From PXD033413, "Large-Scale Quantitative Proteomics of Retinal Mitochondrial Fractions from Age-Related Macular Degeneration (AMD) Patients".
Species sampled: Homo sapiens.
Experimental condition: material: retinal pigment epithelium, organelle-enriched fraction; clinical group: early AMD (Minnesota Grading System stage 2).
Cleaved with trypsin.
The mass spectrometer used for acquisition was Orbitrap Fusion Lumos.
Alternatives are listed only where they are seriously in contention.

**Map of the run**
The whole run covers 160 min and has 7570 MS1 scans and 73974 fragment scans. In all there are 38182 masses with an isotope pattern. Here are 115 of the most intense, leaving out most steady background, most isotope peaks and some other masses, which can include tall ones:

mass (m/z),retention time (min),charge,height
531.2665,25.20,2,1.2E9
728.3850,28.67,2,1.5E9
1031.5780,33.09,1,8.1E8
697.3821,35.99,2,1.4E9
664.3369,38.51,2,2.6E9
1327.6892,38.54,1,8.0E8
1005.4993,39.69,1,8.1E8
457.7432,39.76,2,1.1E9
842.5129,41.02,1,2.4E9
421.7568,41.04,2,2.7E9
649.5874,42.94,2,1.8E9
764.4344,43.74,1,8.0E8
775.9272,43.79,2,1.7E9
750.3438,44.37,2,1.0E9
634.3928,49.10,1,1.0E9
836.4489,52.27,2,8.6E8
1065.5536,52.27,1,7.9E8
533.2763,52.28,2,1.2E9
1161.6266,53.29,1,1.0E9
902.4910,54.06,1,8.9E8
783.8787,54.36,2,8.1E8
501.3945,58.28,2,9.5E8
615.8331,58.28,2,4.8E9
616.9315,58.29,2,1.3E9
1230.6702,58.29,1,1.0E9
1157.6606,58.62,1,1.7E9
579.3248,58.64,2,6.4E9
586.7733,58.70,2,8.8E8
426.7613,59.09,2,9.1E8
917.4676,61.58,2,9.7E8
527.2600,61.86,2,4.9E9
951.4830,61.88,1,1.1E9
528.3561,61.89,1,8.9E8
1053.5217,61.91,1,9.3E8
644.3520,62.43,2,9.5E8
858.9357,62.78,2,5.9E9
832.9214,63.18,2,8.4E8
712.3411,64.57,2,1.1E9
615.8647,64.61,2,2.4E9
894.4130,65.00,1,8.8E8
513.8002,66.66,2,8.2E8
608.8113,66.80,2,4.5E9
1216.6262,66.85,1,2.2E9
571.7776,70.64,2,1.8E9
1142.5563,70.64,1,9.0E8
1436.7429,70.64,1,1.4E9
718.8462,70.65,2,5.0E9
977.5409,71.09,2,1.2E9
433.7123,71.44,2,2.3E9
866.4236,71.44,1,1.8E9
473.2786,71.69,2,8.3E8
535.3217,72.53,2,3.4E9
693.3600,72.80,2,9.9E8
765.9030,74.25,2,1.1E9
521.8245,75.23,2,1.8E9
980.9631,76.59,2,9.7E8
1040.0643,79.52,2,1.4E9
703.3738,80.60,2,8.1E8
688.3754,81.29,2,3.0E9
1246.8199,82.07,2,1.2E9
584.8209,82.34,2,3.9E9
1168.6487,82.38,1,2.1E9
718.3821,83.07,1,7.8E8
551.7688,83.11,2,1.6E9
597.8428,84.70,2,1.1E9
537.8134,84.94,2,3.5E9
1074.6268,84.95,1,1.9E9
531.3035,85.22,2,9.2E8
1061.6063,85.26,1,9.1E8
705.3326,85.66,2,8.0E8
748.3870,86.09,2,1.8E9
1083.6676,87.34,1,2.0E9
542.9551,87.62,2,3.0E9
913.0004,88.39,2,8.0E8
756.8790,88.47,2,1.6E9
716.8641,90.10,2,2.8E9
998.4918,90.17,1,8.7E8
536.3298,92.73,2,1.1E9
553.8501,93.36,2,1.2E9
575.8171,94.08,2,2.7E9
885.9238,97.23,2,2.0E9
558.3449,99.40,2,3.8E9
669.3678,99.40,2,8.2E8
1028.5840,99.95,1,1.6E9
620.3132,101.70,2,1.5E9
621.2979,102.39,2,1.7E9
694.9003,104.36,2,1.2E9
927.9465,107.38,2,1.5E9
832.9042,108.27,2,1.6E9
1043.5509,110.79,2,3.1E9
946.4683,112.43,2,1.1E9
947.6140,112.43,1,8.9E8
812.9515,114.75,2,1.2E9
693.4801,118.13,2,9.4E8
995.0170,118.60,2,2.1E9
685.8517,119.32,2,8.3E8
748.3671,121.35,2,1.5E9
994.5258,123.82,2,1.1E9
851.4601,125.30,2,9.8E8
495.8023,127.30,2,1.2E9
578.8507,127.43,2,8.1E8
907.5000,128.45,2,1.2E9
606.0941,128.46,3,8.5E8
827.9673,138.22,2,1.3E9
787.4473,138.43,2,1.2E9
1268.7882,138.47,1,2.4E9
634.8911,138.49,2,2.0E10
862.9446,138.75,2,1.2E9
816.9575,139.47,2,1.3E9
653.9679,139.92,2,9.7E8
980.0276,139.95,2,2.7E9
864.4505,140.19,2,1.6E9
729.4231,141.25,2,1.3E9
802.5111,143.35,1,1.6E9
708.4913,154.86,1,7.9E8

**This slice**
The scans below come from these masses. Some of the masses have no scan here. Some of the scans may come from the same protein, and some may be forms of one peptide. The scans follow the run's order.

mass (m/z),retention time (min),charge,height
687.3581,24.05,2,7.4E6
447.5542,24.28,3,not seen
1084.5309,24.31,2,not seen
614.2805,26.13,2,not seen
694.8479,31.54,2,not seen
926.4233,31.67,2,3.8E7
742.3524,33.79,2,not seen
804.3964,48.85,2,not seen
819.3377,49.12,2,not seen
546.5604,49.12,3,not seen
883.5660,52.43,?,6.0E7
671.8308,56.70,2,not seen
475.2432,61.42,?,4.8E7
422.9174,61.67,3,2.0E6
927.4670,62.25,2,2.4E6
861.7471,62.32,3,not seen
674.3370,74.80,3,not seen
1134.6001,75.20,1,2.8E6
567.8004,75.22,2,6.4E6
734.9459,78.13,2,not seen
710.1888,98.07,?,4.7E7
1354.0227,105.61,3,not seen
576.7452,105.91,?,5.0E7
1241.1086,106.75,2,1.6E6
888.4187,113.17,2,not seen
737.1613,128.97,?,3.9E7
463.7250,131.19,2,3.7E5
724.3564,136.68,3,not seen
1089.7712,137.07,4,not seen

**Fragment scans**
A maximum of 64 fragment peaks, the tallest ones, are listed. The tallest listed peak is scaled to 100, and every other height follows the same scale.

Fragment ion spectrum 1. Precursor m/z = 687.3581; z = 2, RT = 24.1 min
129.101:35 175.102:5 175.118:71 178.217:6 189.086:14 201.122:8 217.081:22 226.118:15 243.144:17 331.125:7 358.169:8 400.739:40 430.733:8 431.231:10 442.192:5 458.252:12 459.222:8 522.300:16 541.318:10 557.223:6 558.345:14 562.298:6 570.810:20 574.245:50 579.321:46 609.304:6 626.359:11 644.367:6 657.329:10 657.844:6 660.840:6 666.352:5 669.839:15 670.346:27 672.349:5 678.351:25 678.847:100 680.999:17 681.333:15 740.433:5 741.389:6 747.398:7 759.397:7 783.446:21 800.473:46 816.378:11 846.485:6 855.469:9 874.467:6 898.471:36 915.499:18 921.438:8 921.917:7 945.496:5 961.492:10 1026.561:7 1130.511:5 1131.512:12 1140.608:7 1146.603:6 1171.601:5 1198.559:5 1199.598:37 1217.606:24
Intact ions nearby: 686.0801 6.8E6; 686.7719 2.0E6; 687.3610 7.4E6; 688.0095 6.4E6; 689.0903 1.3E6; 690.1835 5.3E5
Peptide: SENKDIENLRR (99%)
Source protein: Kinectin (KTN1, Q86UP2)
Fragment ions: y1+ (175.118), a2+ (189.086), b2+ (217.081), int NK (243.144), b3+ (331.125), int NKD (358.169), y6++ (400.739), b4-NH3+ (442.192), y7++ (458.252), b4+ (459.222), y8++ (522.300), y4-NH3+ (541.318), b5-NH3+ (557.223), y4+ (558.345), y9-NH3++ (570.810), b5+ (574.245), y9++ (579.321), p-H2O++ (678.351), p-NH3++ (678.847), y6-NH3+ (783.446), y6+ (800.473), b7+ (816.378), y7-NH3+ (898.471), y7+ (915.499), y8-NH3+ (1026.561), y9-NH3+ (1140.608), a10+ (1171.601), b10+ (1199.598)

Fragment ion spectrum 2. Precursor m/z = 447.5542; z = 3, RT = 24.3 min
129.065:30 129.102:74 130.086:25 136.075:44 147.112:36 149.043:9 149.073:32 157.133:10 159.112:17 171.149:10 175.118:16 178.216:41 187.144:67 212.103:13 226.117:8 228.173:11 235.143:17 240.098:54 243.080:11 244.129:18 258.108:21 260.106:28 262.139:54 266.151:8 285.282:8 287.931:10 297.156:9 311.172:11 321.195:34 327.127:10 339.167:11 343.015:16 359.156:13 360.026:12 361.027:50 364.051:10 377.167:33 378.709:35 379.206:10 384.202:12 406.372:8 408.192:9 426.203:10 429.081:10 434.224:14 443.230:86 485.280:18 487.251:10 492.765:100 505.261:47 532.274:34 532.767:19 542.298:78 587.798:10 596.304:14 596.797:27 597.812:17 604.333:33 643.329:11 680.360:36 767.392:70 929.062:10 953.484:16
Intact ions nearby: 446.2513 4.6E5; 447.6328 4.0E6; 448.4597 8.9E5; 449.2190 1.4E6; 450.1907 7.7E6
Peptide: MQQSVYVKDDK (99%)
Source protein: Kinectin (KTN1, Q86UP2)
Fragment ions: y1-H2O+ (129.102), y1-NH3+ (130.086), Imm-Y (136.075), y1+ (147.112), b2-NH3+ (243.080), y2-H2O+ (244.129), b2+ (260.106), y2+ (262.139), y3-H2O+ (359.156), y3+ (377.167), y6++ (384.202), y4-H2O+ (487.251), y4+ (505.261), y9-H2O++ (532.274), y9-NH3++ (532.767), y10-H2O++ (596.304), y10-NH3++ (596.797), y5+ (604.333), y6+ (767.392)

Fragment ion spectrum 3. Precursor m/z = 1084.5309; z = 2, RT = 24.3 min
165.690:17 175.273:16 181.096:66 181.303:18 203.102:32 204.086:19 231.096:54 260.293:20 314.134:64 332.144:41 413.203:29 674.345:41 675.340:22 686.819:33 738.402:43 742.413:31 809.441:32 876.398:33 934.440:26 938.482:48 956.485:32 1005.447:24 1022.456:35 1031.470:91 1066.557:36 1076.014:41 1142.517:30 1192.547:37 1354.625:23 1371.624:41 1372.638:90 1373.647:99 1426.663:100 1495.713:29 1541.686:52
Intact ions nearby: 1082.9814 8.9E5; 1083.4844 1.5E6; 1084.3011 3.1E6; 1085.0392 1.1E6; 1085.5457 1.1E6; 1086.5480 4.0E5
Peptide: KKEIQN[+0.9840]GNLHESDSESVPR (85%)
Source protein: Kinectin (KTN1, Q86UP2)
Fragment ions: int ESVP (413.203), y6+ (674.345), b6+ (742.413), y8+ (876.398), y9+ (1005.447), p-NH3++ (1076.014), y10+ (1142.517), y13+ (1426.663), y14+ (1541.686)

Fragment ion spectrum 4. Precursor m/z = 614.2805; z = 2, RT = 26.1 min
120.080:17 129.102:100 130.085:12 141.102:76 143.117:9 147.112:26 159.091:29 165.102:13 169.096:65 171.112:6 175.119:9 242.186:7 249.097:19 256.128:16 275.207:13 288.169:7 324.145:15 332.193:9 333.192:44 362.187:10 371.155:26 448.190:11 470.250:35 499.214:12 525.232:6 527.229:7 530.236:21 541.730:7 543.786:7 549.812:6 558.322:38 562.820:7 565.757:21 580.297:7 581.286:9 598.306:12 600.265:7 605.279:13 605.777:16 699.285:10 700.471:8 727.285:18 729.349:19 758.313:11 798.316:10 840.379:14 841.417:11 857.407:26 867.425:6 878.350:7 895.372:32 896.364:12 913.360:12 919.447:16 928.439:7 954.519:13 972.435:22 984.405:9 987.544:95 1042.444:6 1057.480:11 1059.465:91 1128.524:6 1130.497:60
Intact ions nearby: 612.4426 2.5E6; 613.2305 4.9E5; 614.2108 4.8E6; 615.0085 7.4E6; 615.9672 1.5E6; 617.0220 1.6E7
Peptide: PASDQMQHWK (99%)
Source protein: Catalase (CAT, P04040)
Fragment ions: y1-H2O+ (129.102), y1-NH3+ (130.085), a2+ (141.102), y1+ (147.112), Imm-W (159.091), b2+ (169.096), b3+ (256.128), int HW (324.145), y2+ (333.192), b4+ (371.155), b8++ (448.190), y3+ (470.250), b5+ (499.214), y8++ (530.236), y9++ (565.757), y4-H2O+ (580.297), y4-NH3+ (581.286), y4+ (598.306), p-H2O++ (605.279), p-H2O++ isotope (605.777), y5+ (729.349), b7+ (758.313), y6-NH3+ (840.379), y6+ (857.407), b8-NH3+ (878.350), b8+ (895.372), y7+ (972.435), y8-NH3+ (1042.444), y8+ (1059.465), y9+ (1130.497)

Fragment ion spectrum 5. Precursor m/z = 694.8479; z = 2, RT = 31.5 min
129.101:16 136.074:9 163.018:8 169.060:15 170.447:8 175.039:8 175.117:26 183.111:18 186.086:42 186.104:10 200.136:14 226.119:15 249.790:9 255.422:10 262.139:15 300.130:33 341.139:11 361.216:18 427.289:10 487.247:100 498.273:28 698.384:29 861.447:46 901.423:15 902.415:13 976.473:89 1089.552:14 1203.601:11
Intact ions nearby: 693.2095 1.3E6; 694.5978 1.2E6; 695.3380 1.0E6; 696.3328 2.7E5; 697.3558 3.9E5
Peptide: ANNIDYTVHSVR (99%)
Source protein: Tripeptidyl-peptidase 2 (TPP2, P29144)
Fragment ions: Imm-Y (136.074), b2-NH3+ (169.060), y1+ (175.117), b2+ (186.086), b3+ (300.130), y3+ (361.216), y4+ (498.273), y6+ (698.384), y7+ (861.447), y8+ (976.473), y9+ (1089.552), y10+ (1203.601)

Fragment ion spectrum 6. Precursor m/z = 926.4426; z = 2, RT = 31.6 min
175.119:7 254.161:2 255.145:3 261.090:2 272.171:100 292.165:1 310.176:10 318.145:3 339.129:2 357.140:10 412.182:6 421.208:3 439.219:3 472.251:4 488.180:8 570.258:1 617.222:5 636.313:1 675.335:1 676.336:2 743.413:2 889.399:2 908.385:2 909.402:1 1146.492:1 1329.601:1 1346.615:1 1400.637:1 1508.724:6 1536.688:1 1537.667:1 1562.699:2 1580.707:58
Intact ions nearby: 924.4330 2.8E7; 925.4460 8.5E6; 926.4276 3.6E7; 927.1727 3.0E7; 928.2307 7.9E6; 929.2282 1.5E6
Peptide: FSTVAGESGSADTVRDPR (60%)
Source protein: Catalase (CAT, P04040), if the peptide is right
Fragment ions: y1+ (175.119), y2-H2O+ (254.161), y2-NH3+ (255.145), y2+ (272.171), b3-H2O+ (318.145), int DTVR (472.251), y6+ (743.413), y13-NH3+ (1329.601), y13+ (1346.615), y14-NH3+ (1400.637), b16-H2O+ (1562.699), b16+ (1580.707)

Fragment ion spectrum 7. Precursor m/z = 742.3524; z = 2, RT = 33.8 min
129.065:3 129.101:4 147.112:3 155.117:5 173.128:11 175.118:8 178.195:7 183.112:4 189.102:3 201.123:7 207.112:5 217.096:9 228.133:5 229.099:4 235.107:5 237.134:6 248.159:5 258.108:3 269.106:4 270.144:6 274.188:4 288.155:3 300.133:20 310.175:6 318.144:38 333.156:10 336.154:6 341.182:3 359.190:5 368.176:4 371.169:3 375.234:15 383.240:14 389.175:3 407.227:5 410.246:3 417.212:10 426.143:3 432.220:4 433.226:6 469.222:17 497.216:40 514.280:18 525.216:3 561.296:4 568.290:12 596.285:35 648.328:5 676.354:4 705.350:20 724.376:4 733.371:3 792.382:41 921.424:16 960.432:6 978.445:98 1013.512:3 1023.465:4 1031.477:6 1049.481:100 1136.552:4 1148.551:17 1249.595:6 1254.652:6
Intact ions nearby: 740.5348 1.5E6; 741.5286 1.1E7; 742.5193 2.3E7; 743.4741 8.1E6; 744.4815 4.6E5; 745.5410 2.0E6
Peptide: FSTVAGESGSADTVR (99%)
Source protein: Catalase (CAT, P04040)
Fragment ions: int AG (129.065), int TV-CO (173.128), y1+ (175.118), int TV-H2O (183.112), int TV (201.123), a2+ (207.112), b2-H2O+ (217.096), int VAG (228.133), b2+ (235.107), int AGE (258.108), int STV-H2O (270.144), y2+ (274.188), int STV (288.155), b3-H2O+ (318.144), b3+ (336.154), int STVA (359.190), y3+ (375.234), b4-H2O+ (417.212), y5+ (561.296), y6+ (648.328), y7+ (705.350), y8+ (792.382), y9+ (921.424), y10-H2O+ (960.432), y10+ (978.445), y11-H2O+ (1031.477), y11+ (1049.481), y12+ (1148.551), y13+ (1249.595)

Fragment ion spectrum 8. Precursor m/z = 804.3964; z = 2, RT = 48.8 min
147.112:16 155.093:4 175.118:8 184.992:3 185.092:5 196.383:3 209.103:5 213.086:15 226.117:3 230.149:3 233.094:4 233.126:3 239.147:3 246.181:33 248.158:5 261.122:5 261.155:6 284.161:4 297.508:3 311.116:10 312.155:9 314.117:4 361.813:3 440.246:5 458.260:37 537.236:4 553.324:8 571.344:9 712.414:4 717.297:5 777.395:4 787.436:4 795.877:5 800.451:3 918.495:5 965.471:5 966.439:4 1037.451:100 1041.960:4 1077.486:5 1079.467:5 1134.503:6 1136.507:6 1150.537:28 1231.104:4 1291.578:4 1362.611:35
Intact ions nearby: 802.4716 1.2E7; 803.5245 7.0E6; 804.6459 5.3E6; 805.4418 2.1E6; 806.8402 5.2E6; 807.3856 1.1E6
Peptide: VREESSFSDIPDVK (90%)
Source protein: Volume-regulated anion channel subunit LRRC8D (LRRC8D, Q7L1W4)
Fragment ions: y1+ (147.112), int PD-CO (185.092), int PD (213.086), b2-NH3+ (239.147), y2+ (246.181), int PDV (312.155), y4-H2O+ (440.246), y4+ (458.260), y5+ (571.344), p-NH3++ (795.877), b9+ (1037.451), b10+ (1150.537), b12+ (1362.611)

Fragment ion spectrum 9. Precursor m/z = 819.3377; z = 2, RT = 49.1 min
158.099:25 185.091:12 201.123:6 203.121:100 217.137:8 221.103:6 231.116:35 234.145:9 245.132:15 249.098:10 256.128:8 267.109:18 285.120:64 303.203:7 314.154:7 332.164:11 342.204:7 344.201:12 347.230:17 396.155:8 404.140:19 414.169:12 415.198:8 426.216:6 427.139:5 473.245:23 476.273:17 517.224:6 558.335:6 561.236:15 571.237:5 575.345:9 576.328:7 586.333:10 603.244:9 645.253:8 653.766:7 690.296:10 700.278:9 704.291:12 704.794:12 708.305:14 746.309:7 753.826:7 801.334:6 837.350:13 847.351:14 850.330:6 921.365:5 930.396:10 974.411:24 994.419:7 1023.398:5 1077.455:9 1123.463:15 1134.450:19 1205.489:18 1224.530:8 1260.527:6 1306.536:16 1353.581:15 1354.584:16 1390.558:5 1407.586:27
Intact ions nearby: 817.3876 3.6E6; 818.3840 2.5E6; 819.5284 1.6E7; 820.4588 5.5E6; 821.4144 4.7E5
Peptide: MVTTAC[+57.0215]HEFFEHE (99%)
Source protein: Protein S100-B (S100B, P04271)
Fragment ions: a2+ (203.121), b2+ (231.116), y2-H2O+ (267.109), y2+ (285.120), b3-H2O+ (314.154), b3+ (332.164), y3-H2O+ (396.155), y3+ (414.169), b4-H2O+ (415.198), y4+ (561.236), y9++ (603.244), y10++ (653.766), y5-H2O+ (690.296), y11++ (704.291), y11++ isotope (704.794), y5+ (708.305), y12++ (753.826), b7+ (801.334), y6+ (837.350), b8+ (930.396), y7+ (974.411), b9+ (1077.455), y8+ (1134.450), y9+ (1205.489), b10+ (1224.530), y10+ (1306.536), b11+ (1353.581), b11+ isotope (1354.584), y11+ (1407.586)

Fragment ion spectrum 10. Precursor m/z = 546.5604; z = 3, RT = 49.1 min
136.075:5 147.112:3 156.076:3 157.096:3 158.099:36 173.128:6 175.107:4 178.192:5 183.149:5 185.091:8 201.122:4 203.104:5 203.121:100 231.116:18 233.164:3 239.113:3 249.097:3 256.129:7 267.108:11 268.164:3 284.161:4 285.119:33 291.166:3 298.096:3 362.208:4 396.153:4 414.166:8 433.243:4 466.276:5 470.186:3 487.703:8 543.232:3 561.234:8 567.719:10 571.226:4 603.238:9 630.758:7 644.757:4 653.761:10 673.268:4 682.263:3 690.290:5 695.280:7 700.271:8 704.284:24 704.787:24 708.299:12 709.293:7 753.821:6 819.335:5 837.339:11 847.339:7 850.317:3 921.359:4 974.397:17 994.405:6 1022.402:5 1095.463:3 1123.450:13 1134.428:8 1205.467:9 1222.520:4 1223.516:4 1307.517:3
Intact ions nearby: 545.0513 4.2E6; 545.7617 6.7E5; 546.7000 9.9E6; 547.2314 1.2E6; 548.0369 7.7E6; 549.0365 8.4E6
The same neutral mass as scan 9, at another charge and at about the same time. Shared peaks include that scan's y6+, y7+, y8+, y9+, y9++, y10++, y11++ and y12++.
Peptide: MVTTAC[+57.0215]HEFFEHE (99%)
Source protein: Protein S100-B (S100B, P04271)
Fragment ions: int VT-CO (173.128), int TT-CO (175.107), int TT-H2O (185.091), int VT (201.122), int TT (203.104), a2+ (203.121), b2+ (231.116), y2-H2O+ (267.108), y2+ (285.119), int C[+57.0215]H (298.096), y3-H2O+ (396.153), y3+ (414.166), y7++ (487.703), y4+ (561.234), y8++ (567.719), y9++ (603.238), y10-H2O++ (644.757), y10++ (653.761), y5-H2O+ (690.290), y11-H2O++ (695.280), y11++ (704.284), y11++ isotope (704.787), y5+ (708.299), y12++ (753.821), y6-H2O+ (819.335), y6+ (837.339), y7+ (974.397), y8+ (1134.428), y9+ (1205.467)

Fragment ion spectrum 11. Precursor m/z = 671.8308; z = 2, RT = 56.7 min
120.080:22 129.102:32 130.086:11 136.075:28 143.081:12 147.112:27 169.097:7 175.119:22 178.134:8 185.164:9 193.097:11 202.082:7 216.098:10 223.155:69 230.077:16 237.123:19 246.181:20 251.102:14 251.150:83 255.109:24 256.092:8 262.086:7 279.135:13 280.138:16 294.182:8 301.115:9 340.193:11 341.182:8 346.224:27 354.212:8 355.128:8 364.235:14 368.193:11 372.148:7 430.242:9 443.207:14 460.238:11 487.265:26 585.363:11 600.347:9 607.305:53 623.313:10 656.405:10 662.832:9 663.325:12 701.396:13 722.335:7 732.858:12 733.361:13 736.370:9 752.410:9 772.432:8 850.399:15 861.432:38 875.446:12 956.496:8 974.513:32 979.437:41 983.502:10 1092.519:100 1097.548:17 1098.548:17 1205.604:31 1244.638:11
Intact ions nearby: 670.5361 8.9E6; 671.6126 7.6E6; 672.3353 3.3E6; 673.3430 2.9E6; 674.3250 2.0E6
Peptide: HLIEQDFPGMR (99%)
Source protein: EH domain-containing protein 1 (EHD1, Q9H4M9)
Fragment ions: Imm-F (120.080), y1+ (175.119), a2+ (223.155), b2+ (251.150), b3-H2O+ (346.224), b3+ (364.235), y4-NH3+ (443.207), y4+ (460.238), y5+ (607.305), p-H2O++ (662.832), p-NH3++ (663.325), y6+ (722.335), b6+ (736.370), y7+ (850.399), y8+ (979.437), y9+ (1092.519), y10+ (1205.604)

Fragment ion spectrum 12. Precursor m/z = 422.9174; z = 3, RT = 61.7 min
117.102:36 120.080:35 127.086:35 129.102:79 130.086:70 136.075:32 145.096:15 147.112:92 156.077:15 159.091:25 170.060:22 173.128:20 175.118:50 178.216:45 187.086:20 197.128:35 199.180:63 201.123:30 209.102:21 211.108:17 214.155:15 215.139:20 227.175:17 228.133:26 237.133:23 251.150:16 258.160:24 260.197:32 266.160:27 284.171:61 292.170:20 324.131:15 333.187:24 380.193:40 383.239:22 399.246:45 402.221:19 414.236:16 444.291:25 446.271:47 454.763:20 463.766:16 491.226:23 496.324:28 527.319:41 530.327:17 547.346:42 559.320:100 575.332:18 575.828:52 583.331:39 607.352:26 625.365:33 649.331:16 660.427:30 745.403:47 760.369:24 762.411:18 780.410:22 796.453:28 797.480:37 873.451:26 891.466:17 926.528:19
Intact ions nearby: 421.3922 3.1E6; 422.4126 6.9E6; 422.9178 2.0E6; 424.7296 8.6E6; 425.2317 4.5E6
Peptide: VQIEHISSLIK (99%)
Source protein: 26S proteasome non-ATPase regulatory subunit 11 (PSMD11, O00231)
Fragment ions: y1-H2O+ (129.102), y1-NH3+ (130.086), y1+ (147.112), b2-NH3+ (211.108), b2+ (228.133), y2+ (260.197), int IEH (380.193), y7++ (399.246), y8-H2O++ (454.763), y8++ (463.766), y5+ (547.346), y10-H2O++ (575.332), y10-NH3++ (575.828), y6+ (660.427), y7+ (797.480), y8+ (926.528)

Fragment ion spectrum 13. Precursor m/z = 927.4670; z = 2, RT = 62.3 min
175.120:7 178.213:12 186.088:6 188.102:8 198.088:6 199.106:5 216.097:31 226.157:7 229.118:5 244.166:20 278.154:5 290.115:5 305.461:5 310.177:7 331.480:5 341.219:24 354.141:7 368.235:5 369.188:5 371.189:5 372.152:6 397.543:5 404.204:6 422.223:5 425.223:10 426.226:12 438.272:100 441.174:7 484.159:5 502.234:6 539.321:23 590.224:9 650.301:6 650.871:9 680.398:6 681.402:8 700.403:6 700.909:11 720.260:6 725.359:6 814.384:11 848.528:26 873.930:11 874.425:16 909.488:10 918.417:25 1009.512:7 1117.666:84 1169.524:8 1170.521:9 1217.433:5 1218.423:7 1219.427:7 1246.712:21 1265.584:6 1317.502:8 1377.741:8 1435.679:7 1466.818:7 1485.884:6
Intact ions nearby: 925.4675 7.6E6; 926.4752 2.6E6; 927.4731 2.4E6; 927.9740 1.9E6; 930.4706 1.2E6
Peptide: NTSSSMEPTAPLVTPPPK (99%)
Source protein: Tudor and KH domain-containing protein (TDRKH, Q9Y2W6)
Fragment ions: a2+ (188.102), b2-H2O+ (198.088), int PT (199.106), b2+ (216.097), y2-H2O+ (226.157), y2+ (244.166), y3+ (341.219), b4-H2O+ (372.152), y4+ (438.272), y5+ (539.321), b6-H2O+ (590.224), b7-NH3+ (720.260), y8+ (848.528), y11+ (1117.666), y12+ (1246.712), y13+ (1377.741)

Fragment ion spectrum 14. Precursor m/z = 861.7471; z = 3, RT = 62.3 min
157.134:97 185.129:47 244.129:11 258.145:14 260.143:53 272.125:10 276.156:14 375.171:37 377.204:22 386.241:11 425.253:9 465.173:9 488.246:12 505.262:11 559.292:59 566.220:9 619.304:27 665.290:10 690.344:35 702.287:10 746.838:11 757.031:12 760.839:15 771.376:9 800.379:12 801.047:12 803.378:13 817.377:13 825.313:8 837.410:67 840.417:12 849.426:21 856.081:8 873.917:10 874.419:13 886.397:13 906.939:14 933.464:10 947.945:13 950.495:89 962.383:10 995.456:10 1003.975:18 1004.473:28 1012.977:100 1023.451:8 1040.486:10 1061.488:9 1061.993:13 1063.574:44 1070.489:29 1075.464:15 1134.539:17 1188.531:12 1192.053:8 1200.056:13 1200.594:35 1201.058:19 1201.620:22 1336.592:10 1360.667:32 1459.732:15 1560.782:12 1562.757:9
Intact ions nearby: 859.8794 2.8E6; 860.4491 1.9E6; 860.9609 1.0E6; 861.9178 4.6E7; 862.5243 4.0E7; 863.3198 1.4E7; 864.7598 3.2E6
Peptide: AIMKDPDDHTVC[+57.0215]HLLFANQTEK (99%)
Source protein: NADH-cytochrome b5 reductase 3 (CYB5R3, P00387)
Fragment ions: a2+ (157.134), b2+ (185.129), y4-H2O++ (244.129), y2-H2O+ (258.145), int MK (260.143), y2+ (276.156), int MKD (375.171), y3+ (377.204), int PDDH (465.173), y4+ (505.262), b5+ (559.292), int PDDHT (566.220), y5+ (619.304), int PDDHTV (665.290), y6+ (690.344), b13++ (760.839), b7+ (771.376), y20+++ (800.379), b14++ (817.377), y7+ (837.410), y14-H2O++ (840.417), y14++ (849.426), p-NH3+++ (856.081), b15++ (873.917), b15++ isotope (874.419), b8+ (886.397), y15++ (906.939), y8-NH3+ (933.464), y8+ (950.495), a9+ (995.456), y17-H2O++ (1003.975), y17-NH3++ (1004.473), y17++ (1012.977), b9+ (1023.451), y18-H2O++ (1061.488), y18-H2O++ isotope (1061.993), y9+ (1063.574), y18++ (1070.489), y19++ (1134.539), y20++ (1200.056), y11+ (1360.667), y12+ (1459.732), y13+ (1560.782)

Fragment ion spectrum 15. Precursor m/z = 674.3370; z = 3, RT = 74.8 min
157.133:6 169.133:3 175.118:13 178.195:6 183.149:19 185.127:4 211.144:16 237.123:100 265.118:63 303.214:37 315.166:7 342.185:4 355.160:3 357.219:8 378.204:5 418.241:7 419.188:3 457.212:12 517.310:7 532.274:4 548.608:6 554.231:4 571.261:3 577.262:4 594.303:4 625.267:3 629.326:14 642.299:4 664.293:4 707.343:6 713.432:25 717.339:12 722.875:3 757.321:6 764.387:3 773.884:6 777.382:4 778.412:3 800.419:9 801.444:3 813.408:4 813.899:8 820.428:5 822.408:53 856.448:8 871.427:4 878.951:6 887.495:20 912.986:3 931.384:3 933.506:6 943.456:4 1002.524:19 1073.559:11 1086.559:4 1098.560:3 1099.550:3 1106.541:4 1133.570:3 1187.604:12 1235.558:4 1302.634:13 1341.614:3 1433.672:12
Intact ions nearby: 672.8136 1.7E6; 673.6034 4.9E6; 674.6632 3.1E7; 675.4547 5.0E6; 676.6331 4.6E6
Peptide: TYIPLMDNADSSPVVDKR (99%)
Source protein: Kinectin (KTN1, Q86UP2)
Fragment ions: y1+ (175.118), int IP-CO (183.149), int IP (211.144), a2+ (237.123), b2+ (265.118), y2+ (303.214), int PLM (342.185), y6++ (357.219), b3+ (378.204), y3+ (418.241), int PLMD (457.212), y4+ (517.310), y15+++ (548.608), y11++ (594.303), y6+ (713.432), y13++ (717.339), y14++ (773.884), y15-H2O++ (813.408), y15-NH3++ (813.899), y15++ (822.408), y16++ (878.951), y8+ (887.495), y9+ (1002.524), y10+ (1073.559), y11+ (1187.604), y12+ (1302.634), y13+ (1433.672)

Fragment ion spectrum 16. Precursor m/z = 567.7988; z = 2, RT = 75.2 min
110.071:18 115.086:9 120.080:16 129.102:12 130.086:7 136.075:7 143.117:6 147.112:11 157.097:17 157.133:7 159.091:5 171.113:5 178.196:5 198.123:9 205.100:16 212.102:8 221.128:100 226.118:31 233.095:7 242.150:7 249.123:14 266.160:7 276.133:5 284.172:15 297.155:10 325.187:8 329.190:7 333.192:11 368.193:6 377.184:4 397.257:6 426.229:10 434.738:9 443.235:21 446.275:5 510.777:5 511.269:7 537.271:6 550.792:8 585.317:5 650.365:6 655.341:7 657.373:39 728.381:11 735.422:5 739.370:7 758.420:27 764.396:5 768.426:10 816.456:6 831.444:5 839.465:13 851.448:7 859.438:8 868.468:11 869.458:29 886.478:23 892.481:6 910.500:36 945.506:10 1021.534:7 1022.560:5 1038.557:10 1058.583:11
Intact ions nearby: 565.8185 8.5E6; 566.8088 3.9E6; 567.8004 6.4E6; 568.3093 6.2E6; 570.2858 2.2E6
Peptide: TFQTPNLWK (99%)
Source protein: Nicotinamide/nicotinic acid mononucleotide adenylyltransferase 3 (NMNAT3, Q96T66)
Fragment ions: Imm-F (120.080), y1-H2O+ (129.102), y1-NH3+ (130.086), y1+ (147.112), Imm-W (159.091), int PN (212.102), a2+ (221.128), b2+ (249.123), int FQ (276.133), int PNL (325.187), y5++ (329.190), y2+ (333.192), b3+ (377.184), y7-H2O++ (434.738), y3+ (446.275), int PNLW (511.269), y5+ (657.373), y6+ (758.420), y7-H2O+ (868.468), y7-NH3+ (869.458), y7+ (886.478)

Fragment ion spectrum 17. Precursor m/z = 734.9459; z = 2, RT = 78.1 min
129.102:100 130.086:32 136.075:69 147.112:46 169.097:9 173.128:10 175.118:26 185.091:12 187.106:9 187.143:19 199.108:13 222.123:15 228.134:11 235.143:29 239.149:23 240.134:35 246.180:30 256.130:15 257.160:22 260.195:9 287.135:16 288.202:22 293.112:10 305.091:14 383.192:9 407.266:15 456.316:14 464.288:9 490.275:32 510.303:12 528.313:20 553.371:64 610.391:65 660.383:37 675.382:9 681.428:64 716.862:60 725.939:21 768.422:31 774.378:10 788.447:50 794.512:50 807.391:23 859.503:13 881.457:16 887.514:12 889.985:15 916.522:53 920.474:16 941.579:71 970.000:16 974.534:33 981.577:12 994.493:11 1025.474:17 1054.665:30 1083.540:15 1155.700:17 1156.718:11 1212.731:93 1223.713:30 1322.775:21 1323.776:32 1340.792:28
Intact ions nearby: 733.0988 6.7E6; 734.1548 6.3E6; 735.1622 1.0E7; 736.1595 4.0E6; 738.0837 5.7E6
Peptide: KQGTIFLAGPPLVK (99%)
Source protein: Methylcrotonoyl-CoA carboxylase beta chain, mitochondrial (MCCC2, Q9HCC0)
Fragment ions: y1-H2O+ (129.102), y1-NH3+ (130.086), y1+ (147.112), b2-H2O+ (239.149), b2-NH3+ (240.134), y2+ (246.180), b2+ (257.160), int QGT (287.135), int PPLV (407.266), y4+ (456.316), b5-H2O+ (510.303), b5+ (528.313), y5+ (553.371), y6+ (610.391), b6+ (675.382), y7+ (681.428), p-H2O++ (725.939), y8+ (794.512), b8+ (859.503), b9+ (916.522), y9+ (941.579), y10+ (1054.665), y12+ (1212.731), b12+ (1223.713), b13+ (1322.775), y13-NH3+ (1323.776), y13+ (1340.792)

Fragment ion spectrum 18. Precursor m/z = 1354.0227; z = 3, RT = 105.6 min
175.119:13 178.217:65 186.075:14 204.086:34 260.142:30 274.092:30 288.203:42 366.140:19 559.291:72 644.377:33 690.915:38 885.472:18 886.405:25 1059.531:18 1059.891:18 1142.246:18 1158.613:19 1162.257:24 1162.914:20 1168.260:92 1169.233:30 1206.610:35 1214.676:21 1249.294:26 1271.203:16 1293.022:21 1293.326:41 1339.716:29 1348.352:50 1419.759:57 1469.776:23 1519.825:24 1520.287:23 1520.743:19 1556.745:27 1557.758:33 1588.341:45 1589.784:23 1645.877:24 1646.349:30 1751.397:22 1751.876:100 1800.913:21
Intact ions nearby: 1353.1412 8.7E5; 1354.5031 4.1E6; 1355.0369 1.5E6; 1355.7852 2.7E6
Compared with scan 14, this peptide measures about 1476.83 Da heavier. Shared peaks include scan 14's b5+ and b8+. Shifted by that mass, divided by the ion's charge: scan 14's y17++ to 1751.397 (y29++ here).
Peptide: AIMKDPDDHTVC[+57.0215]HLLFANQTEKDILLRPELEELR (60%)
Source protein: NADH-cytochrome b5 reductase 3 (CYB5R3, P00387), if the peptide is right
Fragment ions: y1+ (175.119), y2+ (288.203), b5+ (559.291), y11++ (690.915), y7+ (885.472), b8+ (886.405), p-NH3+++ (1348.352), y29++ (1751.397)

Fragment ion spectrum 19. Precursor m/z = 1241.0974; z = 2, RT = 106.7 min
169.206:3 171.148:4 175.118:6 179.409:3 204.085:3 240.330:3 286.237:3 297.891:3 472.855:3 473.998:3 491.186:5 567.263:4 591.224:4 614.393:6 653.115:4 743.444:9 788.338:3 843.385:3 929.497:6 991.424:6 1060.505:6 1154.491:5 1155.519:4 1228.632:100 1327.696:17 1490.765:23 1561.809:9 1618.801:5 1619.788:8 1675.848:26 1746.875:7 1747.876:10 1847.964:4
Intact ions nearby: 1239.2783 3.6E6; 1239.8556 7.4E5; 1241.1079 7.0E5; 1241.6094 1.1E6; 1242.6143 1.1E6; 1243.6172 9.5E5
Peptide: VVMGSC[+57.0215]TAGGAYVPAMADENIIVR (99%)
Source protein: Methylcrotonoyl-CoA carboxylase beta chain, mitochondrial (MCCC2, Q9HCC0)
Fragment ions: a2+ (171.148), y1+ (175.118), y5+ (614.393), y6+ (743.444), b8-H2O+ (788.338), y8+ (929.497), b11+ (991.424), b12+ (1154.491), y11+ (1228.632), y12+ (1327.696), y13+ (1490.765), y14+ (1561.809), y15+ (1618.801), y16+ (1675.848), y17+ (1746.875), y17+ isotope (1747.876), y18+ (1847.964)

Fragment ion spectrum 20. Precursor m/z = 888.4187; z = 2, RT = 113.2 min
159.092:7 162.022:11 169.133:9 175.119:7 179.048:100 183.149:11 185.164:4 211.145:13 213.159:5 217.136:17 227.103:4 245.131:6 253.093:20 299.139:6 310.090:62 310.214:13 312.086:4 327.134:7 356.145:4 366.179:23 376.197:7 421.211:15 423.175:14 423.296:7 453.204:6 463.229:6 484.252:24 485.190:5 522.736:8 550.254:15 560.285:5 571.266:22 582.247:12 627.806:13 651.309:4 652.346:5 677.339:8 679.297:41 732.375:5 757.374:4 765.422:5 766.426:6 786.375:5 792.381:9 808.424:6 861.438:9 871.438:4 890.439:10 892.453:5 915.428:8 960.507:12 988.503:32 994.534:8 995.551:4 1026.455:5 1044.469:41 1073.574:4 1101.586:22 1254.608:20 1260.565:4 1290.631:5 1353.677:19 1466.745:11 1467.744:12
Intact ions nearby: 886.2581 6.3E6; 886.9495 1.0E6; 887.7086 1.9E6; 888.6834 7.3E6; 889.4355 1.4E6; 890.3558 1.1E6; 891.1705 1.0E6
Peptide: DHLPPPEEEPLVLMC[+57.0215] (99%)
Source protein: NADH-cytochrome b5 reductase 3 (CYB5R3, P00387)
Fragment ions: y1+ (179.048), int LP-CO (183.149), int LV-CO (185.164), int LP (211.145), int LV (213.159), int LM-CO (217.136), int PE (227.103), int LM (245.131), b2+ (253.093), y2+ (310.090), int PLV (310.214), int PEE (356.145), b3+ (366.179), int PPPE (421.211), y3+ (423.175), int PLVL (423.296), b4+ (463.229), int PEEE (485.190), b9++ (522.736), int PPPEE (550.254), b5+ (560.285), b10++ (571.266), int PPEEE (582.247), b11++ (627.806), b12++ (677.339), int PPPEEE (679.297), y6+ (732.375), b7+ (786.375), y7+ (861.438), b8+ (915.428), b9-H2O+ (1026.455), b9+ (1044.469), b11+ (1254.608), b12+ (1353.677), b13+ (1466.745), b13+ isotope (1467.744)

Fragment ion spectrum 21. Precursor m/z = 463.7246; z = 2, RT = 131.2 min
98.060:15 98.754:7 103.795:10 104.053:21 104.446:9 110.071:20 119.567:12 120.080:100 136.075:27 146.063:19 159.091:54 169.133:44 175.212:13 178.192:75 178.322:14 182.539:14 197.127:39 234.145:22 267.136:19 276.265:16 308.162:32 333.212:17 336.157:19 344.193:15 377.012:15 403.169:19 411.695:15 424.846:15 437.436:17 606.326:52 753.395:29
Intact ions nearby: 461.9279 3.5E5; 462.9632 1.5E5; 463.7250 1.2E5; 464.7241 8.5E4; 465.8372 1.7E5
Peptide: [+42.0106]-MFSWVSK (98%)
Source protein: EH domain-containing protein 1 (EHD1, Q9H4M9)
Fragment ions: Imm-M (104.053), Imm-F (120.080), a1+ (146.063), Imm-W (159.091), y2+ (234.145), y3+ (333.212), y5+ (606.326), y6+ (753.395)

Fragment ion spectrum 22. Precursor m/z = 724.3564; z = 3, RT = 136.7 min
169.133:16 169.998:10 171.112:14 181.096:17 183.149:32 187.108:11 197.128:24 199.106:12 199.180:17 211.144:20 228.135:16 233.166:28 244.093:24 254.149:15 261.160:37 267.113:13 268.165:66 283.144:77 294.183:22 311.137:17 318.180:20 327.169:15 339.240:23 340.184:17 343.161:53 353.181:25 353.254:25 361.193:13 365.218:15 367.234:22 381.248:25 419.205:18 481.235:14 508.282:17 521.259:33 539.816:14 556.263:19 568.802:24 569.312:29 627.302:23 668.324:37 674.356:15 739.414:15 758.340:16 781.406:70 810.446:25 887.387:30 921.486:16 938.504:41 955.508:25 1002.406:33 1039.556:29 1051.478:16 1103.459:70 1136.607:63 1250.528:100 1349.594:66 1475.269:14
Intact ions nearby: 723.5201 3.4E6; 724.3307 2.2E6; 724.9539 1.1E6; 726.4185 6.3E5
Peptide: GPLLVQDVVFTDEMAHFD[-18.0106]R (85%)
Source protein: Catalase (CAT, P04040)
Fragment ions: b3+ (268.165), int VQD (343.161), a4+ (353.254), b4+ (381.248), y3+ (419.205), y4+ (556.263), y5+ (627.302), y6+ (758.340), y7+ (887.387), y8+ (1002.406), y9+ (1103.459), y10+ (1250.528), y11+ (1349.594)

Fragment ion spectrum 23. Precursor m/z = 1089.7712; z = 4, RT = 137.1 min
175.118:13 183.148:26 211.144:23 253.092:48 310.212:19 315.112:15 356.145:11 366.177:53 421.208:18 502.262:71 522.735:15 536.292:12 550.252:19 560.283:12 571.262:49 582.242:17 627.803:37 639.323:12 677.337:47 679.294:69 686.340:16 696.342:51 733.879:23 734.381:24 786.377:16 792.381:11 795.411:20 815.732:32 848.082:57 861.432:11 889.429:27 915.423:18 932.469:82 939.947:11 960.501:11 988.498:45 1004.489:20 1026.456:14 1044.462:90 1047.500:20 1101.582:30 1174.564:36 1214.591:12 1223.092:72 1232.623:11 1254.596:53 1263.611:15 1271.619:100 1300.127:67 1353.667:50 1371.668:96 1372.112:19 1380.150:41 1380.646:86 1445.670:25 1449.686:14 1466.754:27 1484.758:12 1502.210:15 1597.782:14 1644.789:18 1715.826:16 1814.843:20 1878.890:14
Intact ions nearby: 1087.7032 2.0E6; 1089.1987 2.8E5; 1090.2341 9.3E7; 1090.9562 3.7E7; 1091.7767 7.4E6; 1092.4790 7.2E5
Against scan 20, this peptide measures about 2580.23 Da heavier. Recurring here: scan 20's b9+, b9++, b10++, b11+, b11++, b12+, b12++ and b13+.
Peptide: DHLPPPEEEPLVLMC[+57.0215]GPPPMIQYAC[+57.0215]LPNLDHVGHPTER (99%)
Source protein: NADH-cytochrome b5 reductase 3 (CYB5R3, P00387)
Fragment ions: y1+ (175.118), int LP-CO (183.148), int LP (211.144), b2+ (253.092), int PLV (310.212), int C[+57.0215]GP (315.112), int PEE (356.145), b3+ (366.177), int PPPE (421.208), y4+ (502.262), b9++ (522.735), int PPPMI (536.292), int PPPEE (550.252), b5+ (560.283), b10++ (571.262), int PPEEE (582.242), b11++ (627.803), y5+ (639.323), b12++ (677.337), int PPPEEE (679.294), y12++ (686.340), y6+ (696.342), b13++ (733.879), b13++ isotope (734.381), b7+ (786.377), y7+ (795.411), y21+++ (815.732), y22+++ (848.082), b8+ (915.423), y8+ (932.469), y16++ (939.947), b9-H2O+ (1026.456), b9+ (1044.462), y9+ (1047.500), y20++ (1174.564), y21++ (1223.092), b11+ (1254.596), y22++ (1271.619), y23++ (1300.127), b12+ (1353.667), y12+ (1371.668), y24++ (1380.150), y24++ isotope (1380.646), y25++ (1445.670), b13+ (1466.754), y13+ (1484.758), y26++ (1502.210), b14+ (1597.782), y14+ (1644.789), y15+ (1715.826), b16+ (1814.843), y16+ (1878.890)

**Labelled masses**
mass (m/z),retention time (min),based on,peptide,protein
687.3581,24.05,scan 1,SENKDIENLRR,KTN1
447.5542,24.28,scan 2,MQQSVYVKDDK,KTN1
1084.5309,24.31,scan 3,KKEIQN[+0.9840]GNLHESDSESVPR,KTN1
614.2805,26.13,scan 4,PASDQMQHWK,CAT
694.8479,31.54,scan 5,ANNIDYTVHSVR,TPP2
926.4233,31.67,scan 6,FSTVAGESGSADTVRDPR (uncertain),"CAT, if the peptide is right"
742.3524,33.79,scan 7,FSTVAGESGSADTVR,CAT
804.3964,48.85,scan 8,VREESSFSDIPDVK,LRRC8D
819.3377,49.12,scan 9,MVTTAC[+57.0215]HEFFEHE,S100B
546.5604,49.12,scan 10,MVTTAC[+57.0215]HEFFEHE,S100B
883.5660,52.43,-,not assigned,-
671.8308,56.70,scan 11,HLIEQDFPGMR,EHD1
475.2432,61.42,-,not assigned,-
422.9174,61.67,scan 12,VQIEHISSLIK,PSMD11
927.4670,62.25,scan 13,NTSSSMEPTAPLVTPPPK,TDRKH
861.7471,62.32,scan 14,AIMKDPDDHTVC[+57.0215]HLLFANQTEK,CYB5R3
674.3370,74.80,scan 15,TYIPLMDNADSSPVVDKR,KTN1
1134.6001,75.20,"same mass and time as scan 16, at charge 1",TFQTPNLWK,NMNAT3
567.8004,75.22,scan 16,TFQTPNLWK,NMNAT3
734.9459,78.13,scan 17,KQGTIFLAGPPLVK,MCCC2
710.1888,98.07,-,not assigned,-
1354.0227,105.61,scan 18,AIMKDPDDHTVC[+57.0215]HLLFANQTEKDILLRPELEELR (uncertain),"CYB5R3, if the peptide is right"
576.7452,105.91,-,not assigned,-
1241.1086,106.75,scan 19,VVMGSC[+57.0215]TAGGAYVPAMADENIIVR,MCCC2
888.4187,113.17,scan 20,DHLPPPEEEPLVLMC[+57.0215],CYB5R3
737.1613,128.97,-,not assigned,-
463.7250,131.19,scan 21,[+42.0106]-MFSWVSK,EHD1
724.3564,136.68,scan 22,GPLLVQDVVFTDEMAHFD[-18.0106]R,CAT
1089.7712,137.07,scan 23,DHLPPPEEEPLVLMC[+57.0215]GPPPMIQYAC[+57.0215]LPNLDHVGHPTER,CYB5R3

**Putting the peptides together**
- Scans 1, 2, 3 and 15: 4 peptides of Kinectin (KTN1, Q86UP2). These scans cover residues 64-82, 232-249, 671-681 and 1194-1204 of its 1357 residues.
- Scans 4, 7 and 22: 3 peptides of Catalase (CAT, P04040). These scans cover residues 7-16, 48-66 and 113-127 of its 527 residues. Scan 6 may belong here too.
- Scans 11 and 21: 2 peptides of EH domain-containing protein 1 (EHD1, Q9H4M9). These scans cover residues 1-7 and 77-87 of its 534 residues.
- Scans 14, 20 and 23: 3 peptides of NADH-cytochrome b5 reductase 3 (CYB5R3, P00387). These scans cover residues 193-214 and 260-297 of its 301 residues. Scan 18 may belong here too.
- Scans 17 and 19: 2 peptides of Methylcrotonoyl-CoA carboxylase beta chain, mitochondrial (MCCC2, Q9HCC0). These scans cover residues 211-248 of its 563 residues.